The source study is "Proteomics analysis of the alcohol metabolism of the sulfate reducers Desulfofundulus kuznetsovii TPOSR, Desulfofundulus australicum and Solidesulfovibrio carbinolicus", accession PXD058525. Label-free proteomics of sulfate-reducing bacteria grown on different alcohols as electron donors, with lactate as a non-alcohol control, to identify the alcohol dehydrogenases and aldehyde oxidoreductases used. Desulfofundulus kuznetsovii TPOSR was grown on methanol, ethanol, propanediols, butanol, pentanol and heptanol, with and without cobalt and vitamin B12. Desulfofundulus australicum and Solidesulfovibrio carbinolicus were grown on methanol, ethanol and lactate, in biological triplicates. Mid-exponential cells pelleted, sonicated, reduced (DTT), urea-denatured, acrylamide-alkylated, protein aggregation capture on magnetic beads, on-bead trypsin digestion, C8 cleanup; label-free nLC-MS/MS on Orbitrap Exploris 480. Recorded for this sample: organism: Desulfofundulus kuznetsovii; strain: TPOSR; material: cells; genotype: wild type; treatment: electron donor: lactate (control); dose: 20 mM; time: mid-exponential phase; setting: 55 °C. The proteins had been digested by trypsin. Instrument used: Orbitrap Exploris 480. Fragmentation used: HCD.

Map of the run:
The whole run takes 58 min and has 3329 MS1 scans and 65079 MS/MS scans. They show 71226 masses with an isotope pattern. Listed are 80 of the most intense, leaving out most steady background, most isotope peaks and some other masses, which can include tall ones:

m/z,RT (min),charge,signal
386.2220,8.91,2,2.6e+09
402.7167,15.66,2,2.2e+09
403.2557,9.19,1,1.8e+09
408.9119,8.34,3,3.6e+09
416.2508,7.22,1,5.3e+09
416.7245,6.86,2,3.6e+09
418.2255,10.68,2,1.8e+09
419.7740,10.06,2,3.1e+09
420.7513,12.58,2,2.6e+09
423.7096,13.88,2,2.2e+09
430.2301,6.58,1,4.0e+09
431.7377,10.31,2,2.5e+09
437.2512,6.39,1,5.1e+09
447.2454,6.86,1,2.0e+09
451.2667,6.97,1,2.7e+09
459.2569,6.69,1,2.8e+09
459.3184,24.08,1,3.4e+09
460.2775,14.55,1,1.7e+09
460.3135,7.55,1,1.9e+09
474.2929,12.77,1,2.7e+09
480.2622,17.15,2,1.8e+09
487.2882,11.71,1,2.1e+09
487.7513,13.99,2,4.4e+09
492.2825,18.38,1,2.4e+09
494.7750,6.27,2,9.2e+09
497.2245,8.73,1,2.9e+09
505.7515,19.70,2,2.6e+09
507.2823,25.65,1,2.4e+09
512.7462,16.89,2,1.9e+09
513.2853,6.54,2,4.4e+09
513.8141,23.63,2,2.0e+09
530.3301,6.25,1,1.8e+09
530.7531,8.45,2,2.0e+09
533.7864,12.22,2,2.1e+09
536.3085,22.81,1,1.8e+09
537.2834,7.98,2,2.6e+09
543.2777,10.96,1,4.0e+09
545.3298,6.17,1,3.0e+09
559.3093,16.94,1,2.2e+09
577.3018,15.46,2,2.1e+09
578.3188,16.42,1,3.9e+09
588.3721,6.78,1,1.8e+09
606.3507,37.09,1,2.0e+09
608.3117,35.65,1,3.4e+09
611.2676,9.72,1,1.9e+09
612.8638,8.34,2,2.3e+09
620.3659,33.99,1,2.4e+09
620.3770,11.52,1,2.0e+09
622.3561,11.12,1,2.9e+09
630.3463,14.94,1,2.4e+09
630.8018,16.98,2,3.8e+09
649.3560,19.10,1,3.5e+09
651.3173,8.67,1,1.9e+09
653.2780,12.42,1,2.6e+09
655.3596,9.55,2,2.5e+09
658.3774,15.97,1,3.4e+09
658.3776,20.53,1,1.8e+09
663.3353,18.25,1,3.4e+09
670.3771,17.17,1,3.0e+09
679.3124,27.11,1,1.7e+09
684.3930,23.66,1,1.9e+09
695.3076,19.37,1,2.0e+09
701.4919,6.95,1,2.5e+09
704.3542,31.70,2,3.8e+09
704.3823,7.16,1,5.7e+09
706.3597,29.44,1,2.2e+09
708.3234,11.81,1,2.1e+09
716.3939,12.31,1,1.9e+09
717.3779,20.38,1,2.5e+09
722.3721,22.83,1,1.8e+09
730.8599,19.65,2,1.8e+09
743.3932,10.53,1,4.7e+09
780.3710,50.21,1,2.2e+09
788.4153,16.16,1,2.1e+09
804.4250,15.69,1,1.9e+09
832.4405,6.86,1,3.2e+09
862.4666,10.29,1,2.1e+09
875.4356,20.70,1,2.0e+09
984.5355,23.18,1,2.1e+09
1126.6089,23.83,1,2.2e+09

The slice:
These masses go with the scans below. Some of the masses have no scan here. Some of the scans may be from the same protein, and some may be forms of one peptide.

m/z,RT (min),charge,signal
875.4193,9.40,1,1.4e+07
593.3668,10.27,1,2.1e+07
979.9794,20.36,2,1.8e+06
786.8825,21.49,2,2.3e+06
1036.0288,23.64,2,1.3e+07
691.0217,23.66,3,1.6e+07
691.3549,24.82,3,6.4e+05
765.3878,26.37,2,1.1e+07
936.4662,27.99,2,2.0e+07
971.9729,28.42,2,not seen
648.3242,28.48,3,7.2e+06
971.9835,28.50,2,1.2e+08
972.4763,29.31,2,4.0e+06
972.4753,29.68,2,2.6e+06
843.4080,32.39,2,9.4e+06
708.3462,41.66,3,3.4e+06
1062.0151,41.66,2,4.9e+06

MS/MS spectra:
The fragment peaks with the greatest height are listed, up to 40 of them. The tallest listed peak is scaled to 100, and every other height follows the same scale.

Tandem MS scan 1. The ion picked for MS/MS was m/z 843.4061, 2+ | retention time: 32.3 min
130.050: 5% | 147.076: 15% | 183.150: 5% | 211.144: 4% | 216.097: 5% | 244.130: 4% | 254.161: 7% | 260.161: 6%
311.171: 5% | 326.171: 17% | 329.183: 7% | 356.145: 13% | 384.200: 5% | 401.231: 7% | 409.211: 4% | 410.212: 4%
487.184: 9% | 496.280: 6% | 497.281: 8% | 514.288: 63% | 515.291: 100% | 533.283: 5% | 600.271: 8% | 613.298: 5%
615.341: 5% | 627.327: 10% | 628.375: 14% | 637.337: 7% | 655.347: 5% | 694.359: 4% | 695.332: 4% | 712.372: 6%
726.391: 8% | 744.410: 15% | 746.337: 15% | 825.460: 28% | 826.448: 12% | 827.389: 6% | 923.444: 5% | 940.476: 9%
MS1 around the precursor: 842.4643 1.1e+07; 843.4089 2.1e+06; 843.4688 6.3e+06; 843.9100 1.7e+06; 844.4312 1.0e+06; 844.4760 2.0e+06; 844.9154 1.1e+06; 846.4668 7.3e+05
Peak assignments:
| m/z | ion |
|---|---|
| 147.076 | y1 +Q |
| 260.161 | y2 +I |
| 746.337 | y6 |
| 613.298 | b6 |
| 712.372 | b7 +V |
| 827.389 | b8 +D |
| 940.476 | b9 +I |
| 130.050 | y1-NH3 |
| 694.359 | b7-H2O |
| 695.332 | b7-NH3 |
| 923.444 | b9-NH3 |
Hits:
1. AVENAQVDIPEEMIQ: 90%
From: Trigger factor (tig, A0A1M6IYP4, Desulfofundulus thermosubterraneus)

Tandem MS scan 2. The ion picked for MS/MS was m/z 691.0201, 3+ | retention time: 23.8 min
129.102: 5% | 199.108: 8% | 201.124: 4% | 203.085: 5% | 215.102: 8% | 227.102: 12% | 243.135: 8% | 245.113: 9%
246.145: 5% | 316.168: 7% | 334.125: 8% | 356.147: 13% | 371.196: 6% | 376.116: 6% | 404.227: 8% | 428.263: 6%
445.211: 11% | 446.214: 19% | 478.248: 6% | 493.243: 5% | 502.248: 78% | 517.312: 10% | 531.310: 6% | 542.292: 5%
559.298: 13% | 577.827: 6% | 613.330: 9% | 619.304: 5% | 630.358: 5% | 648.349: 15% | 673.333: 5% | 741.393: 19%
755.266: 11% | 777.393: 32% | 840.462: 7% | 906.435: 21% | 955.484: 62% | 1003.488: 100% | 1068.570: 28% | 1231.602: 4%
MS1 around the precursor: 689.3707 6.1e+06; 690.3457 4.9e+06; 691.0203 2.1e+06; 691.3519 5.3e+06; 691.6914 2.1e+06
Peak assignments:
| m/z | ion |
|---|---|
| 404.227 | y3 +QTR |
| 517.312 | y4 +I |
| 648.349 | y5 +M |
| 777.393 | y6 +E |
| 906.435 | y7 +E |
| 1003.488 | y8 +P |
| 502.248 | y8(2+) |
| 1231.602 | y10 +DI |
| 542.292 | b5 |
| 613.330 | b6 +A |
| 741.393 | b7 +Q |
| 371.196 | b7(2+) |
| 840.462 | b8 +V |
| 955.484 | b9 +D |
| 478.248 | b9(2+) |
| 1068.570 | b10 +I |
| 316.168 | y5-NH3(2+) |
| 445.211 | y7-NH3(2+) |
| 493.243 | y8-H2O(2+) |
| 199.108 | int(PE-CO) |
| 215.102 | int(VD) |
| 227.102 | int(PE) |
| 356.147 | int(PEE) |
Hits:
1. KAVENAQVDIPEEMIQTR: 99%
From: Trigger factor (tig, A0A1M6IYP4, Desulfofundulus thermosubterraneus)

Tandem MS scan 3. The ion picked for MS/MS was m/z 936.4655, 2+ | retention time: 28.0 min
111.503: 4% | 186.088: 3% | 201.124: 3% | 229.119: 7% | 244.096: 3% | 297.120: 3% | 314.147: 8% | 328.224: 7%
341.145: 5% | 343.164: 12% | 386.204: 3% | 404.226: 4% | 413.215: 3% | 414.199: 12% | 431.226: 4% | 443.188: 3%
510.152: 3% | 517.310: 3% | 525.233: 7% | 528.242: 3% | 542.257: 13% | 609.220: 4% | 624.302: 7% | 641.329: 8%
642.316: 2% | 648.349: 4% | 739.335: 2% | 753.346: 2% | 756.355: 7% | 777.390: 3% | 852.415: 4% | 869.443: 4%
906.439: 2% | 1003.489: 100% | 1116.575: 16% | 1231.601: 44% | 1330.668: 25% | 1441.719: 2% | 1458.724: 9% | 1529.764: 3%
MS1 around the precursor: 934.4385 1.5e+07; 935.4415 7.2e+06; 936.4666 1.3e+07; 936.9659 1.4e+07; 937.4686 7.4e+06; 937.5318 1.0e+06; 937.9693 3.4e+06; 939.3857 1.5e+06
Compared with scan 2, the neutral mass is about 199.12 Da lighter. The peaks in common include scan 2's y3, y4, y5, y6, y7, y8 and y10. Shifted by that mass: that scan's b5 to 343.164 (b3 here), b6 to 414.199 (b4 here), b7 to 542.257 (b5 here), b8 to 641.329 (b6 here), b9 to 756.355 (b7 here).
Peak assignments:
| m/z | ion |
|---|---|
| 404.226 | y3 +QTR |
| 517.310 | y4 +I |
| 648.349 | y5 +M |
| 777.390 | y6 +E |
| 906.439 | y7 +E |
| 1003.489 | y8 +P |
| 1116.575 | y9 +I |
| 1231.601 | y10 +D |
| 1330.668 | y11 +V |
| 1458.724 | y12 +Q |
| 1529.764 | y13 +A |
| 229.119 | b2 +VE |
| 343.164 | b3 +N |
| 414.199 | b4 +A |
| 542.257 | b5 +Q |
| 641.329 | b6 +V |
| 756.355 | b7 +D |
| 869.443 | b8 +I |
| 525.233 | b5-NH3 |
| 624.302 | b6-NH3 |
| 852.415 | b8-NH3 |
| 201.124 | a2 |
| 386.204 | a4 |
| 186.088 | int(NA) |
| 314.147 | int(NAQ) |
| 413.215 | int(NAQV) |
| 443.188 | int(ENAQ) |
Hits:
1. VENAQVDIPEEMIQTR: 99%
From: Trigger factor (tig, A0A1M6IYP4, Desulfofundulus thermosubterraneus)

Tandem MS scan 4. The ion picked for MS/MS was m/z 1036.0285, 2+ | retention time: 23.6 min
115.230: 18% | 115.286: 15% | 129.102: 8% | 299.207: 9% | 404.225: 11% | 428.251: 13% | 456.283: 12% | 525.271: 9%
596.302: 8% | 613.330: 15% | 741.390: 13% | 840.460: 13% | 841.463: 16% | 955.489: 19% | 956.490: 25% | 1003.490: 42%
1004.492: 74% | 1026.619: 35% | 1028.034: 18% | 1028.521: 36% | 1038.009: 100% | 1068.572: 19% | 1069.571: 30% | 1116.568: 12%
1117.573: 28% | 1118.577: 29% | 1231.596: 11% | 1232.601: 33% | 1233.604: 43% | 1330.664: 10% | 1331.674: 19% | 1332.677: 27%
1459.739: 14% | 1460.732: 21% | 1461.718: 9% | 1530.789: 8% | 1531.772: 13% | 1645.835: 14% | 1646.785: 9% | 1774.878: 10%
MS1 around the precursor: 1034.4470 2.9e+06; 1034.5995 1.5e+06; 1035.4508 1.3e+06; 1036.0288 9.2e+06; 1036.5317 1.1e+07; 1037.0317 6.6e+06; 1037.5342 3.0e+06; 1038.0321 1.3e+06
Same neutral mass as scan 2, in a different charge state and at about the same time. Shared peaks include that scan's b6, b7, b8, b9, b10, y3, y8 and y10.
Peak assignments:
| m/z | ion |
|---|---|
| 404.225 | y3 +QTR |
| 1003.490 | y8 |
| 1116.568 | y9 +I |
| 1231.596 | y10 +D |
| 1330.664 | y11 +V |
| 299.207 | b3 +KAV |
| 428.251 | b4 +E |
| 613.330 | b6 +NA |
| 741.390 | b7 +Q |
| 840.460 | b8 +V |
| 955.489 | b9 +D |
| 1068.572 | b10 +I |
| 525.271 | b5-NH3 |
| 596.302 | b6-NH3 |
Hits:
1. KAVENAQVDIPEEMIQTR: 90%
From: Trigger factor (tig, A0A1M6IYP4, Desulfofundulus thermosubterraneus)

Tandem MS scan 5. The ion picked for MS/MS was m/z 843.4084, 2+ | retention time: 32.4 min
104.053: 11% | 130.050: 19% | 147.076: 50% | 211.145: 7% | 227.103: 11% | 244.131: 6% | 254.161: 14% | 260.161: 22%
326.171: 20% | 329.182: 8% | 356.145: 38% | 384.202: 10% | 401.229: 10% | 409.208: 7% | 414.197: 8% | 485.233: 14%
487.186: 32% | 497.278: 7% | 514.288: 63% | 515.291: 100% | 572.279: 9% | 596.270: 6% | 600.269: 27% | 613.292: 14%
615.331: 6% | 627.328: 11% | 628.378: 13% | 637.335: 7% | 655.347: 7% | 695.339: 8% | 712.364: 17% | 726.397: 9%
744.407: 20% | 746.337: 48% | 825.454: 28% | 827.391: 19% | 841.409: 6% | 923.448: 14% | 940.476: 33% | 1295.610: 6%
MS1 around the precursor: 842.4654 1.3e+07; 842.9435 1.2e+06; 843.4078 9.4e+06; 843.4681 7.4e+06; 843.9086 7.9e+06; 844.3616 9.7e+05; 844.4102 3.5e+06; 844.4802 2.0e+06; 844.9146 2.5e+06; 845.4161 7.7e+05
Same precursor as scan 1 and at about the same time. The peaks in common include scan 1's b6, b7, b8, b9, y1, y2 and y6.
Peak assignments:
| m/z | ion |
|---|---|
| 147.076 | y1 +Q |
| 260.161 | y2 +I |
| 746.337 | y6 |
| 414.197 | b4 |
| 485.233 | b5 +A |
| 613.292 | b6 +Q |
| 712.364 | b7 +V |
| 827.391 | b8 +D |
| 940.476 | b9 +I |
| 1295.610 | b12 +PEE |
| 130.050 | y1-NH3 |
| 841.409 | y7-H2O |
| 596.270 | b6-NH3 |
| 695.339 | b7-NH3 |
| 923.448 | b9-NH3 |
| 326.171 | int(DIP) |
| 356.145 | int(PEE) |
| 487.186 | int(PEEM) |
| 600.269 | int(PEEMI) |
| 104.053 | immonium M |
Hits:
1. AVENAQVDIPEEMIQ: 99%
From: Trigger factor (tig, A0A1M6IYP4, Desulfofundulus thermosubterraneus)

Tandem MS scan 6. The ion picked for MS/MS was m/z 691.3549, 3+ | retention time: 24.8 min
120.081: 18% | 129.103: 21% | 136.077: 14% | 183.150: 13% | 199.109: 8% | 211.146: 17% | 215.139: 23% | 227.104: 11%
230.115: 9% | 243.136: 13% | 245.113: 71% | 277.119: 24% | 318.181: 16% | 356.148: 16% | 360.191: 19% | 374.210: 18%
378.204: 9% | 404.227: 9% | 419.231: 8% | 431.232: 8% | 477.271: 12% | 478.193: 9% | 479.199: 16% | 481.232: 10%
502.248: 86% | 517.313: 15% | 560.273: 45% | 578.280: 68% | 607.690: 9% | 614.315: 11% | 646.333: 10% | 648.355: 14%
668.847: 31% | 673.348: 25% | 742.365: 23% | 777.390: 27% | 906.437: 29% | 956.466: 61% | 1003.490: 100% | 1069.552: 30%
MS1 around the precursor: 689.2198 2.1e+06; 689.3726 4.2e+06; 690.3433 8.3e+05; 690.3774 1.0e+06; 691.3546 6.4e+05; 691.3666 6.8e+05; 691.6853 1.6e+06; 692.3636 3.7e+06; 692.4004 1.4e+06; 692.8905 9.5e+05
Relative to scan 4, this peptide measures about 1.00 Da heavier. Recurring here: scan 4's y3 and y8. Moved by the same mass: that scan's b10 to 1069.552.
Peak assignments:
| m/z | ion |
|---|---|
| 404.227 | y3 +QTR |
| 517.313 | y4 +I |
| 648.355 | y5 +M |
| 777.390 | y6 +E |
| 906.437 | y7 +E |
| 1003.490 | y8 +P |
| 502.248 | y8(2+) |
| 614.315 | b6 |
| 742.365 | b7 +Q |
| 956.466 | b9 +VD |
| 1069.552 | b10 +I |
| 183.150 | int(IP-CO) |
| 199.109 | int(PE-CO) |
| 211.146 | int(IP) |
| 227.104 | int(PE) |
| 230.115 | int(QT) |
| 356.148 | int(PEE) |
Hits:
1. KAVEN[Deamidated]AQVDIPEEMIQTR: 80%
From: Trigger factor (tig, A0A1M6IYP4, Desulfofundulus thermosubterraneus), if the peptide is right

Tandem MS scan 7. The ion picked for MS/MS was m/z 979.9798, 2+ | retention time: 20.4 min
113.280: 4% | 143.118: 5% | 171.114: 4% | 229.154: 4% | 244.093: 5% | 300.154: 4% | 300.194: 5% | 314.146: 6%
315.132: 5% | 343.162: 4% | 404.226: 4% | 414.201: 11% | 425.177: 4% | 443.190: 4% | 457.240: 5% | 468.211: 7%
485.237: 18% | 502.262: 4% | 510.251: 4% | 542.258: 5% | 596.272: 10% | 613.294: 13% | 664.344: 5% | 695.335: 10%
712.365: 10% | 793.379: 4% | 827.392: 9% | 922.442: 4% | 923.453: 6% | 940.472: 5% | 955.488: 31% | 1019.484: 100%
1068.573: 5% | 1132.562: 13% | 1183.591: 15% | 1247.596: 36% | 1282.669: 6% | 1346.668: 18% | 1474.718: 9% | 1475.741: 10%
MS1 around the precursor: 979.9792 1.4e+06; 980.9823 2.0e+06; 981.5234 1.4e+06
Against scan 5, this peptide measures about 273.14 Da heavier. Shared peaks include scan 5's b4, b5, b6, b7, b8 and b9. Moved by the same mass: that scan's y6 to 1019.484 (y8 here).
Peak assignments:
| m/z | ion |
|---|---|
| 404.226 | y3 +QTR |
| 664.344 | y5 +M[Oxidation]I |
| 793.379 | y6 +E |
| 922.442 | y7 +E |
| 1019.484 | y8 +P |
| 510.251 | y8(2+) |
| 1132.562 | y9 +I |
| 1247.596 | y10 +D |
| 1346.668 | y11 +V |
| 1474.718 | y12 +Q |
| 171.114 | b2 +AV |
| 300.154 | b3 +E |
| 414.201 | b4 +N |
| 485.237 | b5 +A |
| 613.294 | b6 +Q |
| 712.365 | b7 +V |
| 827.392 | b8 +D |
| 940.472 | b9 +I |
| 955.488 | y8-CH4SO |
| 1068.573 | y9-CH4SO |
| 1183.591 | y10-CH4SO |
| 1282.669 | y11-CH4SO |
| 468.211 | b5-NH3 |
| 596.272 | b6-NH3 |
| 695.335 | b7-NH3 |
| 923.453 | b9-NH3 |
| 143.118 | a2 |
| 457.240 | a5 |
| 244.093 | int(EN) |
| 314.146 | int(NAQ) |
| 315.132 | int(ENA) |
| 343.162 | int(VEN) |
| 443.190 | int(ENAQ) |
Hits:
1. AVENAQVDIPEEM[Oxidation]IQTR: 99%
From: Trigger factor (tig, A0A1M6IYP4, Desulfofundulus thermosubterraneus)

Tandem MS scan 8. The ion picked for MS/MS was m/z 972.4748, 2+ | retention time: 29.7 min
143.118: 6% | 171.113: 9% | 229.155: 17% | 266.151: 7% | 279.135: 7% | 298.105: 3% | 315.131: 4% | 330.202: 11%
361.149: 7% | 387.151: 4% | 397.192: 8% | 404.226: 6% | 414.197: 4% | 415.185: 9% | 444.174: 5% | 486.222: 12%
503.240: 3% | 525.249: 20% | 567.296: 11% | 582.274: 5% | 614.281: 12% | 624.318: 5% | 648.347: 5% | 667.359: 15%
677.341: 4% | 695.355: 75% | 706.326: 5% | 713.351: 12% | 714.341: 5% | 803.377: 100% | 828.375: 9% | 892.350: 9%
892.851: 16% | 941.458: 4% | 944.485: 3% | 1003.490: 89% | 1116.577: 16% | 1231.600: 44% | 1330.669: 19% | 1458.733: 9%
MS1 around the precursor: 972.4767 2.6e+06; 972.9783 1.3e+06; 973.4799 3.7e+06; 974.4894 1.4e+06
Against scan 3, the neutral mass is about 72.02 Da heavier. The peaks in common include that scan's y3, y5, y8, y9, y10, y11 and y12. Moved by the same mass: that scan's b3 to 415.185 (b4 here), b4 to 486.222 (b5 here), b5 to 614.281 (b6 here), b6 to 713.351 (b7 here), b7 to 828.375 (b8 here).
Peak assignments:
| m/z | ion |
|---|---|
| 404.226 | y3 +QTR |
| 648.347 | y5 +MI |
| 1003.490 | y8 +PEE |
| 1116.577 | y9 +I |
| 1231.600 | y10 +D |
| 1330.669 | y11 +V |
| 1458.733 | y12 +Q |
| 171.113 | b2 +AV |
| 415.185 | b4 +EN[Deamidated] |
| 486.222 | b5 +A |
| 614.281 | b6 +Q |
| 713.351 | b7 +V |
| 828.375 | b8 +D |
| 941.458 | b9 +I |
| 143.118 | a2 |
| 315.131 | int(N[Deamidated]AQ) |
| 414.197 | int(N[Deamidated]AQV) |
| 444.174 | int(EN[Deamidated]AQ) |
Hits:
1. AVEN[Deamidated]AQVDIPEEMIQTR: 95%
From: Trigger factor (tig, A0A1M6IYP4, Desulfofundulus thermosubterraneus)

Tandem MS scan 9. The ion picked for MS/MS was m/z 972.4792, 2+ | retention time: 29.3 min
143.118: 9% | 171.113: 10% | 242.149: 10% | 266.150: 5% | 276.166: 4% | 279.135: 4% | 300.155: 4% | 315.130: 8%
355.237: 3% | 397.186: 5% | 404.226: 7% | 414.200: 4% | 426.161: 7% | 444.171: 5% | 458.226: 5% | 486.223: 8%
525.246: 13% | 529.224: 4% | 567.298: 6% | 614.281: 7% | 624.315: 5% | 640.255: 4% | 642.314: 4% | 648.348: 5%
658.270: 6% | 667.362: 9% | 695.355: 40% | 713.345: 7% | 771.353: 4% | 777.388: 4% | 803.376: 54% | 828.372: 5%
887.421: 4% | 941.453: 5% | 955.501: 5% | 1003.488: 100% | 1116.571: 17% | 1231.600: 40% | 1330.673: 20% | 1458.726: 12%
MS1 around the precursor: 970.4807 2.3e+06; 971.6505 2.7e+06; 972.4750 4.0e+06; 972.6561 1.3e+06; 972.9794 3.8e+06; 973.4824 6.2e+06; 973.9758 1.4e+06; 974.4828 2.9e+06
Same precursor as scan 8 and at about the same time. The peaks in common include scan 8's b9, y3, y5, y8, y9, y10, y11 and y12.
Peak assignments:
| m/z | ion |
|---|---|
| 276.166 | y2 +TR |
| 404.226 | y3 +Q |
| 648.348 | y5 +MI |
| 777.388 | y6 +E |
| 1003.488 | y8 +PE |
| 1116.571 | y9 +I |
| 1231.600 | y10 +D |
| 1330.673 | y11 +V |
| 1458.726 | y12 +Q |
| 887.421 | y15(2+) +EN[Deamidated]A |
| 171.113 | b2 +AV |
| 300.155 | b3 +E |
| 486.223 | b5 +N[Deamidated]A |
| 614.281 | b6 +Q |
| 713.345 | b7 +V |
| 828.372 | b8 +D |
| 941.453 | b9 +I |
| 143.118 | a2 |
| 458.226 | a5 |
| 242.149 | int(IQ) |
| 315.130 | int(N[Deamidated]AQ) |
| 414.200 | int(N[Deamidated]AQV) |
| 444.171 | int(EN[Deamidated]AQ) |
Hits:
1. AVEN[Deamidated]AQVDIPEEMIQTR: 65%
From: Trigger factor (tig, A0A1M6IYP4, Desulfofundulus thermosubterraneus), if the peptide is right

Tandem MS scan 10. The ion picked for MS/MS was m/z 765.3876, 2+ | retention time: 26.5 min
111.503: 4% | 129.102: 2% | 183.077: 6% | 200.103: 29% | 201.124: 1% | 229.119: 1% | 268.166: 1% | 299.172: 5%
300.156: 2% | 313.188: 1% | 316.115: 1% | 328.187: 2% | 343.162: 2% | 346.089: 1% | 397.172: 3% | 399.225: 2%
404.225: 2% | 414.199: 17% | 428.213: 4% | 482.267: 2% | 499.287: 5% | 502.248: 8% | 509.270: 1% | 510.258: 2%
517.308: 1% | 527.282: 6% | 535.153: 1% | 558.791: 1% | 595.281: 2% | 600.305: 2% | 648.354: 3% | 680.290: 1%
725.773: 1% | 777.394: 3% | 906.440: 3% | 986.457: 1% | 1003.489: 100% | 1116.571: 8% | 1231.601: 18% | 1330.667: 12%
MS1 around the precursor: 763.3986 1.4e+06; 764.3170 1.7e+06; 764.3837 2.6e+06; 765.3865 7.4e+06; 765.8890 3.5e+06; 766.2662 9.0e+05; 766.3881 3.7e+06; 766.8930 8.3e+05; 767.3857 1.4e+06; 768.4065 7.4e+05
Against scan 3, this peptide measures about 342.16 Da lighter. Shared peaks include scan 3's y4, y5, y6, y7, y8, y9, y10 and y11. Moved by the same mass: scan 3's b5 to 200.103 (b2 here), b6 to 299.172 (b3 here), b7 to 414.199 (b4 here), b8 to 527.282 (b5 here).
Peak assignments:
| m/z | ion |
|---|---|
| 404.225 | y3 +QTR |
| 517.308 | y4 +I |
| 648.354 | y5 +M |
| 777.394 | y6 +E |
| 906.440 | y7 +E |
| 1003.489 | y8 +P |
| 502.248 | y8(2+) |
| 1116.571 | y9 +I |
| 558.791 | y9(2+) |
| 1231.601 | y10 +D |
| 1330.667 | y11 +V |
| 200.103 | b2 +AQ |
| 299.172 | b3 +V |
| 414.199 | b4 +D |
| 527.282 | b5 +I |
| 986.457 | y8-NH3 |
| 183.077 | b2-NH3 |
| 397.172 | b4-NH3 |
| 509.270 | b5-H2O |
| 510.258 | b5-NH3 |
| 499.287 | a5 |
| 201.124 | int(DI-CO) |
| 229.119 | int(DI) |
| 328.187 | int(VDI) |
| 343.162 | int(QVD) |
Hits:
1. AQVDIPEEMIQTR: 99%
From: Trigger factor (tig, A0A1M6IYP4, Desulfofundulus thermosubterraneus)

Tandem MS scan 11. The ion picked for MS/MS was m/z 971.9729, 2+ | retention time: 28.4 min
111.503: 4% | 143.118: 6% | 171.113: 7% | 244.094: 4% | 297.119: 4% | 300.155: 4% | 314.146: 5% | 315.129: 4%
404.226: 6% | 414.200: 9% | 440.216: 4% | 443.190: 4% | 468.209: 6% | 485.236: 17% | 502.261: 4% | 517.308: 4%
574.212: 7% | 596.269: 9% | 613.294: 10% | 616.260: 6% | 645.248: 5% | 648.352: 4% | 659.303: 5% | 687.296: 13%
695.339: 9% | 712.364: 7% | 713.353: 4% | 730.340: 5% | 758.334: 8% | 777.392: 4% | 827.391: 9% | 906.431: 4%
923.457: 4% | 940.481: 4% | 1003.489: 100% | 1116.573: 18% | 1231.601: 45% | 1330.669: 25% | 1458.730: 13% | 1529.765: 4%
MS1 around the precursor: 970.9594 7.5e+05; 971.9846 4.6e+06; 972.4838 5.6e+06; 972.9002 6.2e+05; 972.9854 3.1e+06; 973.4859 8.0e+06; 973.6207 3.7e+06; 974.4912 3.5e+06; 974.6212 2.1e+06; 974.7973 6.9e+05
Against scan 8, this peptide measures about 1.00 Da lighter. Shared peaks include that scan's b2, y3, y5, y8, y9, y10, y11 and y12. Shifted by that mass: scan 8's b7 to 712.364.
Peak assignments:
| m/z | ion |
|---|---|
| 404.226 | y3 +QTR |
| 517.308 | y4 +I |
| 648.352 | y5 +M |
| 777.392 | y6 +E |
| 906.431 | y7 +E |
| 1003.489 | y8 +P |
| 1116.573 | y9 +I |
| 1231.601 | y10 +D |
| 1330.669 | y11 +V |
| 1458.730 | y12 +Q |
| 1529.765 | y13 +A |
| 171.113 | b2 +AV |
| 300.155 | b3 +E |
| 414.200 | b4 +N |
| 485.236 | b5 +A |
| 613.294 | b6 +Q |
| 712.364 | b7 +V |
| 827.391 | b8 +D |
| 940.481 | b9 +I |
| 468.209 | b5-NH3 |
| 596.269 | b6-NH3 |
| 695.339 | b7-NH3 |
| 923.457 | b9-NH3 |
| 143.118 | a2 |
| 244.094 | int(EN) |
| 297.119 | int(ENA-H2O) |
| 314.146 | int(NAQ) |
| 315.129 | int(ENA) |
| 443.190 | int(ENAQ) |
Hits:
1. AVENAQVDIPEEMIQTR: 90%
From: Trigger factor (tig, A0A1M6IYP4, Desulfofundulus thermosubterraneus)

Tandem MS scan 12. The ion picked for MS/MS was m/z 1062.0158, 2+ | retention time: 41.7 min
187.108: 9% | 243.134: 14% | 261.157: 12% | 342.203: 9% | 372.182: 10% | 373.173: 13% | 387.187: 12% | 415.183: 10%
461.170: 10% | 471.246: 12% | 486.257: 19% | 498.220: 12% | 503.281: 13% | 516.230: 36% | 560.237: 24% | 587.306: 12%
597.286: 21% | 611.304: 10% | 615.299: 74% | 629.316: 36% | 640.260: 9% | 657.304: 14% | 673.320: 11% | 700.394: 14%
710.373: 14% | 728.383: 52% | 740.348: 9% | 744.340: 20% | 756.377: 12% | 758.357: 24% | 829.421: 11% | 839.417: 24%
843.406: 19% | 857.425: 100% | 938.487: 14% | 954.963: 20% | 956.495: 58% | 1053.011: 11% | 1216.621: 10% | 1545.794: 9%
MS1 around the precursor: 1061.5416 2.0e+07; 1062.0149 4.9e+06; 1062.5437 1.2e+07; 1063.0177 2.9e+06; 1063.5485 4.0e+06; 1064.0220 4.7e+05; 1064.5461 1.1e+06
Peak assignments:
| m/z | ion |
|---|---|
| 261.157 | y2 +NK |
| 503.281 | y4 +LE |
| 1216.621 | y10 |
| 1545.794 | y13 +DTL |
| 954.963 | y16(2+) +SEF |
| 372.182 | y3-H2O |
| 373.173 | y3-NH3 |
| 486.257 | y4-NH3 |
| 560.237 | b5-H2O |
| 744.340 | b13-H2O(2+) |
| 187.108 | a2 |
| 1053.011 | prec-H2O(2+) |
Hits:
1. DVSEFDTLEELRADLENK: 90%
From: Trigger factor (tig, A0A1M6IYP4, Desulfofundulus thermosubterraneus)

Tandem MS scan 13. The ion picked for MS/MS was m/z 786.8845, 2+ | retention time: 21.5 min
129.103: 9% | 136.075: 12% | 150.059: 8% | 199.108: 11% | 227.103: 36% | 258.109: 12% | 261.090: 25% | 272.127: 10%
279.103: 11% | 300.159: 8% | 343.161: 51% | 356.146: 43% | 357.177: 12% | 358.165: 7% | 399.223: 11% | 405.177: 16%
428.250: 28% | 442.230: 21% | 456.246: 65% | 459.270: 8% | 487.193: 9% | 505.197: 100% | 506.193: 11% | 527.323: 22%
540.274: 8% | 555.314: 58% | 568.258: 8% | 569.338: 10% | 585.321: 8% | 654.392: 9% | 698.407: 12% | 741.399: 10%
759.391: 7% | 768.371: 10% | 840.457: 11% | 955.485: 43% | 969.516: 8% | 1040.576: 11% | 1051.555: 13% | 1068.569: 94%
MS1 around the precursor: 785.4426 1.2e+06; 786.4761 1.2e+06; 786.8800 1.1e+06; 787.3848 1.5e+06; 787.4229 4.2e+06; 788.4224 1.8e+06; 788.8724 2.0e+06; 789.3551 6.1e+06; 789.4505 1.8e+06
Against scan 2, the neutral mass is about 498.28 Da lighter. The peaks in common include that scan's b8, b9 and b10. Shifted by that mass: scan 2's y5 to 150.059 (y1 here), y6 to 279.103 (y2 here), y8 to 505.197 (y4 here).
Peak assignments:
| m/z | ion |
|---|---|
| 150.059 | y1 +M |
| 279.103 | y2 +E |
| 505.197 | y4 +PE |
| 428.250 | b4 |
| 840.457 | b8 |
| 955.485 | b9 +D |
| 1068.569 | b10 +I |
| 261.090 | y2-H2O |
| 1040.576 | a10 |
| 199.108 | int(PE-CO) |
| 227.103 | int(PE) |
| 343.161 | int(VEN) |
| 356.146 | int(PEE) |
| 456.246 | int(QVDI) |
Hits:
1. KAVENAQVDIPEEM: 99%
From: Trigger factor (tig, A0A1M6IYP4, Desulfofundulus thermosubterraneus)

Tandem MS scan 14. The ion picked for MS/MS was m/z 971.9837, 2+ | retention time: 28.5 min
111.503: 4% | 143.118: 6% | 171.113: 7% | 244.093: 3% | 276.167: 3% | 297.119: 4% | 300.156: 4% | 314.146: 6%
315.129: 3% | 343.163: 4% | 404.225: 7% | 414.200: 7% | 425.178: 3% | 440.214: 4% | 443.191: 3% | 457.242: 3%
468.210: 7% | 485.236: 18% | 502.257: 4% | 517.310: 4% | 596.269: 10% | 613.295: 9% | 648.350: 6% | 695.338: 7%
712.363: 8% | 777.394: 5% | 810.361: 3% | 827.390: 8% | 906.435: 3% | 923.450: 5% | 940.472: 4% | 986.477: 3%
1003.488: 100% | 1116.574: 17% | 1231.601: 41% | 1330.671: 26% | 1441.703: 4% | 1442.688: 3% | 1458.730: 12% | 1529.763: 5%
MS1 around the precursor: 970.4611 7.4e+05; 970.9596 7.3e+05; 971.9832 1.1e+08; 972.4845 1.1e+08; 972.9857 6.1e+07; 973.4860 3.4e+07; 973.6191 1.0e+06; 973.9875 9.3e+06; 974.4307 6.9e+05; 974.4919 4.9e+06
Same precursor as scan 11 and at about the same time. Shared peaks include scan 11's y6, y7, y8, y9, y10, y11, y12 and y13.
Peak assignments:
| m/z | ion |
|---|---|
| 276.167 | y2 +TR |
| 404.225 | y3 +Q |
| 517.310 | y4 +I |
| 648.350 | y5 +M |
| 777.394 | y6 +E |
| 906.435 | y7 +E |
| 1003.488 | y8 +P |
| 1116.574 | y9 +I |
| 1231.601 | y10 +D |
| 1330.671 | y11 +V |
| 1458.730 | y12 +Q |
| 1529.763 | y13 +A |
| 171.113 | b2 +AV |
| 300.156 | b3 +E |
| 414.200 | b4 +N |
| 485.236 | b5 +A |
| 613.295 | b6 +Q |
| 712.363 | b7 +V |
| 827.390 | b8 +D |
| 940.472 | b9 +I |
| 1441.703 | y12-NH3 |
| 468.210 | b5-NH3 |
| 596.269 | b6-NH3 |
| 695.338 | b7-NH3 |
| 810.361 | b8-NH3 |
| 923.450 | b9-NH3 |
| 143.118 | a2 |
| 457.242 | a5 |
| 244.093 | int(EN) |
| 297.119 | int(ENA-H2O) |
| 314.146 | int(NAQ) |
| 315.129 | int(ENA) |
| 343.163 | int(VEN) |
| 443.191 | int(ENAQ) |
Hits:
1. AVENAQVDIPEEMIQTR: 99%
From: Trigger factor (tig, A0A1M6IYP4, Desulfofundulus thermosubterraneus)

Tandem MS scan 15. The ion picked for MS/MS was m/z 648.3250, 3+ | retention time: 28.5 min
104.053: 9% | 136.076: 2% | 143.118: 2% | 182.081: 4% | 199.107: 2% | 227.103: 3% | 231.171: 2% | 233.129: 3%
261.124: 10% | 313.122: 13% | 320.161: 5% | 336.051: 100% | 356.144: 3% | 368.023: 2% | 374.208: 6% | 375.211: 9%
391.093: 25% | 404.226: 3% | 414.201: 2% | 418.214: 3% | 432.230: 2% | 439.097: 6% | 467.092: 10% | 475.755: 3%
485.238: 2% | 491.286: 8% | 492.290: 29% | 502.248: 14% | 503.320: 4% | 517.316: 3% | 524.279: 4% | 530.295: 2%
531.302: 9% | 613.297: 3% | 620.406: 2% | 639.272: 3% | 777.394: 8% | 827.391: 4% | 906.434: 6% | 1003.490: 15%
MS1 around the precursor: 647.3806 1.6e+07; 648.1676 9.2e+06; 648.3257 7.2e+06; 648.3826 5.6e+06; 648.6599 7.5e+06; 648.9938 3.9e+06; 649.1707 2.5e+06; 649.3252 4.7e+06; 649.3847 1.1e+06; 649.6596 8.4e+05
The same neutral mass as scan 14, in a different charge state and at about the same time. The peaks in common include that scan's b5, b6, b8, y3, y4, y6, y7 and y8.
Peak assignments:
| m/z | ion |
|---|---|
| 404.226 | y3 +QTR |
| 517.316 | y4 +I |
| 777.394 | y6 +EM |
| 906.434 | y7 +E |
| 1003.490 | y8 +P |
| 502.248 | y8(2+) |
| 414.201 | b4 |
| 485.238 | b5 +A |
| 613.297 | b6 +Q |
| 827.391 | b8 +VD |
| 143.118 | a2 |
| 356.144 | int(PEE) |
| 104.053 | immonium M |
Hits:
1. AVENAQVDIPEEMIQTR: 99%
From: Trigger factor (tig, A0A1M6IYP4, Desulfofundulus thermosubterraneus)

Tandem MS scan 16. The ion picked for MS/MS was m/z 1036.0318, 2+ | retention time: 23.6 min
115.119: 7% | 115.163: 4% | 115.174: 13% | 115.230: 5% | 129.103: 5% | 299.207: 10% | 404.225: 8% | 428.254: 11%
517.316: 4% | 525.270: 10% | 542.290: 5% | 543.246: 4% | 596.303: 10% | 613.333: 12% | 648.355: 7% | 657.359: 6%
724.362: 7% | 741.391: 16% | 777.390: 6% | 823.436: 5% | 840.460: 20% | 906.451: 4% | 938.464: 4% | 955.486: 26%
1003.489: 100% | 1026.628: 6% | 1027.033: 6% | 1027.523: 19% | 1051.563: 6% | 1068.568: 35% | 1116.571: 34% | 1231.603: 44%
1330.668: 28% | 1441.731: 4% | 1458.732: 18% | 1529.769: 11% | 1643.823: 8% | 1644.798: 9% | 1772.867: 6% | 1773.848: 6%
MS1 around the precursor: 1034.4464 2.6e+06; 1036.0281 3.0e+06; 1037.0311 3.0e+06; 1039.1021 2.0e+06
Same precursor as scan 4 and at about the same time. Recurring here: scan 4's b8, b9, b10, y3, y8, y9, y10 and y11.
Peak assignments:
| m/z | ion |
|---|---|
| 404.225 | y3 +QTR |
| 517.316 | y4 +I |
| 648.355 | y5 +M |
| 777.390 | y6 +E |
| 906.451 | y7 +E |
| 1003.489 | y8 +P |
| 1116.571 | y9 +I |
| 1231.603 | y10 +D |
| 1330.668 | y11 +V |
| 1458.732 | y12 +Q |
| 1529.769 | y13 +A |
| 1643.823 | y14 +N |
| 1772.867 | y15 +E |
| 299.207 | b3 +KAV |
| 428.254 | b4 +E |
| 542.290 | b5 +N |
| 613.333 | b6 +A |
| 741.391 | b7 +Q |
| 840.460 | b8 +V |
| 955.486 | b9 +D |
| 1068.568 | b10 +I |
| 525.270 | b5-NH3 |
| 596.303 | b6-NH3 |
| 724.362 | b7-NH3 |
| 823.436 | b8-NH3 |
| 938.464 | b9-NH3 |
| 1051.563 | b10-NH3 |
| 1027.033 | prec-H2O(2+) |
| 1027.523 | prec-NH3(2+) |
Hits:
1. KAVENAQVDIPEEMIQTR: 99%
From: Trigger factor (tig, A0A1M6IYP4, Desulfofundulus thermosubterraneus)

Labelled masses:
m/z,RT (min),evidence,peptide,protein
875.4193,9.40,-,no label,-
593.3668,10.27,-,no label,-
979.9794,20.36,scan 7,AVENAQVDIPEEM[Oxidation]IQTR,tig
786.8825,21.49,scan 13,KAVENAQVDIPEEM,tig
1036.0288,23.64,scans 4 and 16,KAVENAQVDIPEEMIQTR,tig
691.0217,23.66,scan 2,KAVENAQVDIPEEMIQTR,tig
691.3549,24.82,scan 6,KAVEN[Deamidated]AQVDIPEEMIQTR (uncertain),"tig, if the peptide is right"
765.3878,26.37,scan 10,AQVDIPEEMIQTR,tig
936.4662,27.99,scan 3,VENAQVDIPEEMIQTR,tig
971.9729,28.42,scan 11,AVENAQVDIPEEMIQTR,tig
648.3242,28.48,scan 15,AVENAQVDIPEEMIQTR,tig
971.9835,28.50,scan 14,AVENAQVDIPEEMIQTR,tig
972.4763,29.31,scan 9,AVEN[Deamidated]AQVDIPEEMIQTR (uncertain),"tig, if the peptide is right"
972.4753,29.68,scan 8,AVEN[Deamidated]AQVDIPEEMIQTR,tig
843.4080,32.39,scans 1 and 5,AVENAQVDIPEEMIQ,tig
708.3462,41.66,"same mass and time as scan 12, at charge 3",DVSEFDTLEELRADLENK,tig
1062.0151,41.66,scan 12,DVSEFDTLEELRADLENK,tig

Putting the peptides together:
- Scans 1, 2, 3, 4, 5, 7, 8, 10, 11, 12, 13, 14, 15 and 16: 7 peptides of Trigger factor (tig, A0A1M6IYP4, Desulfofundulus thermosubterraneus). These scans cover residues 257-274 and 294-311 of its 438 residues. Scans 6 and 9 may belong here too.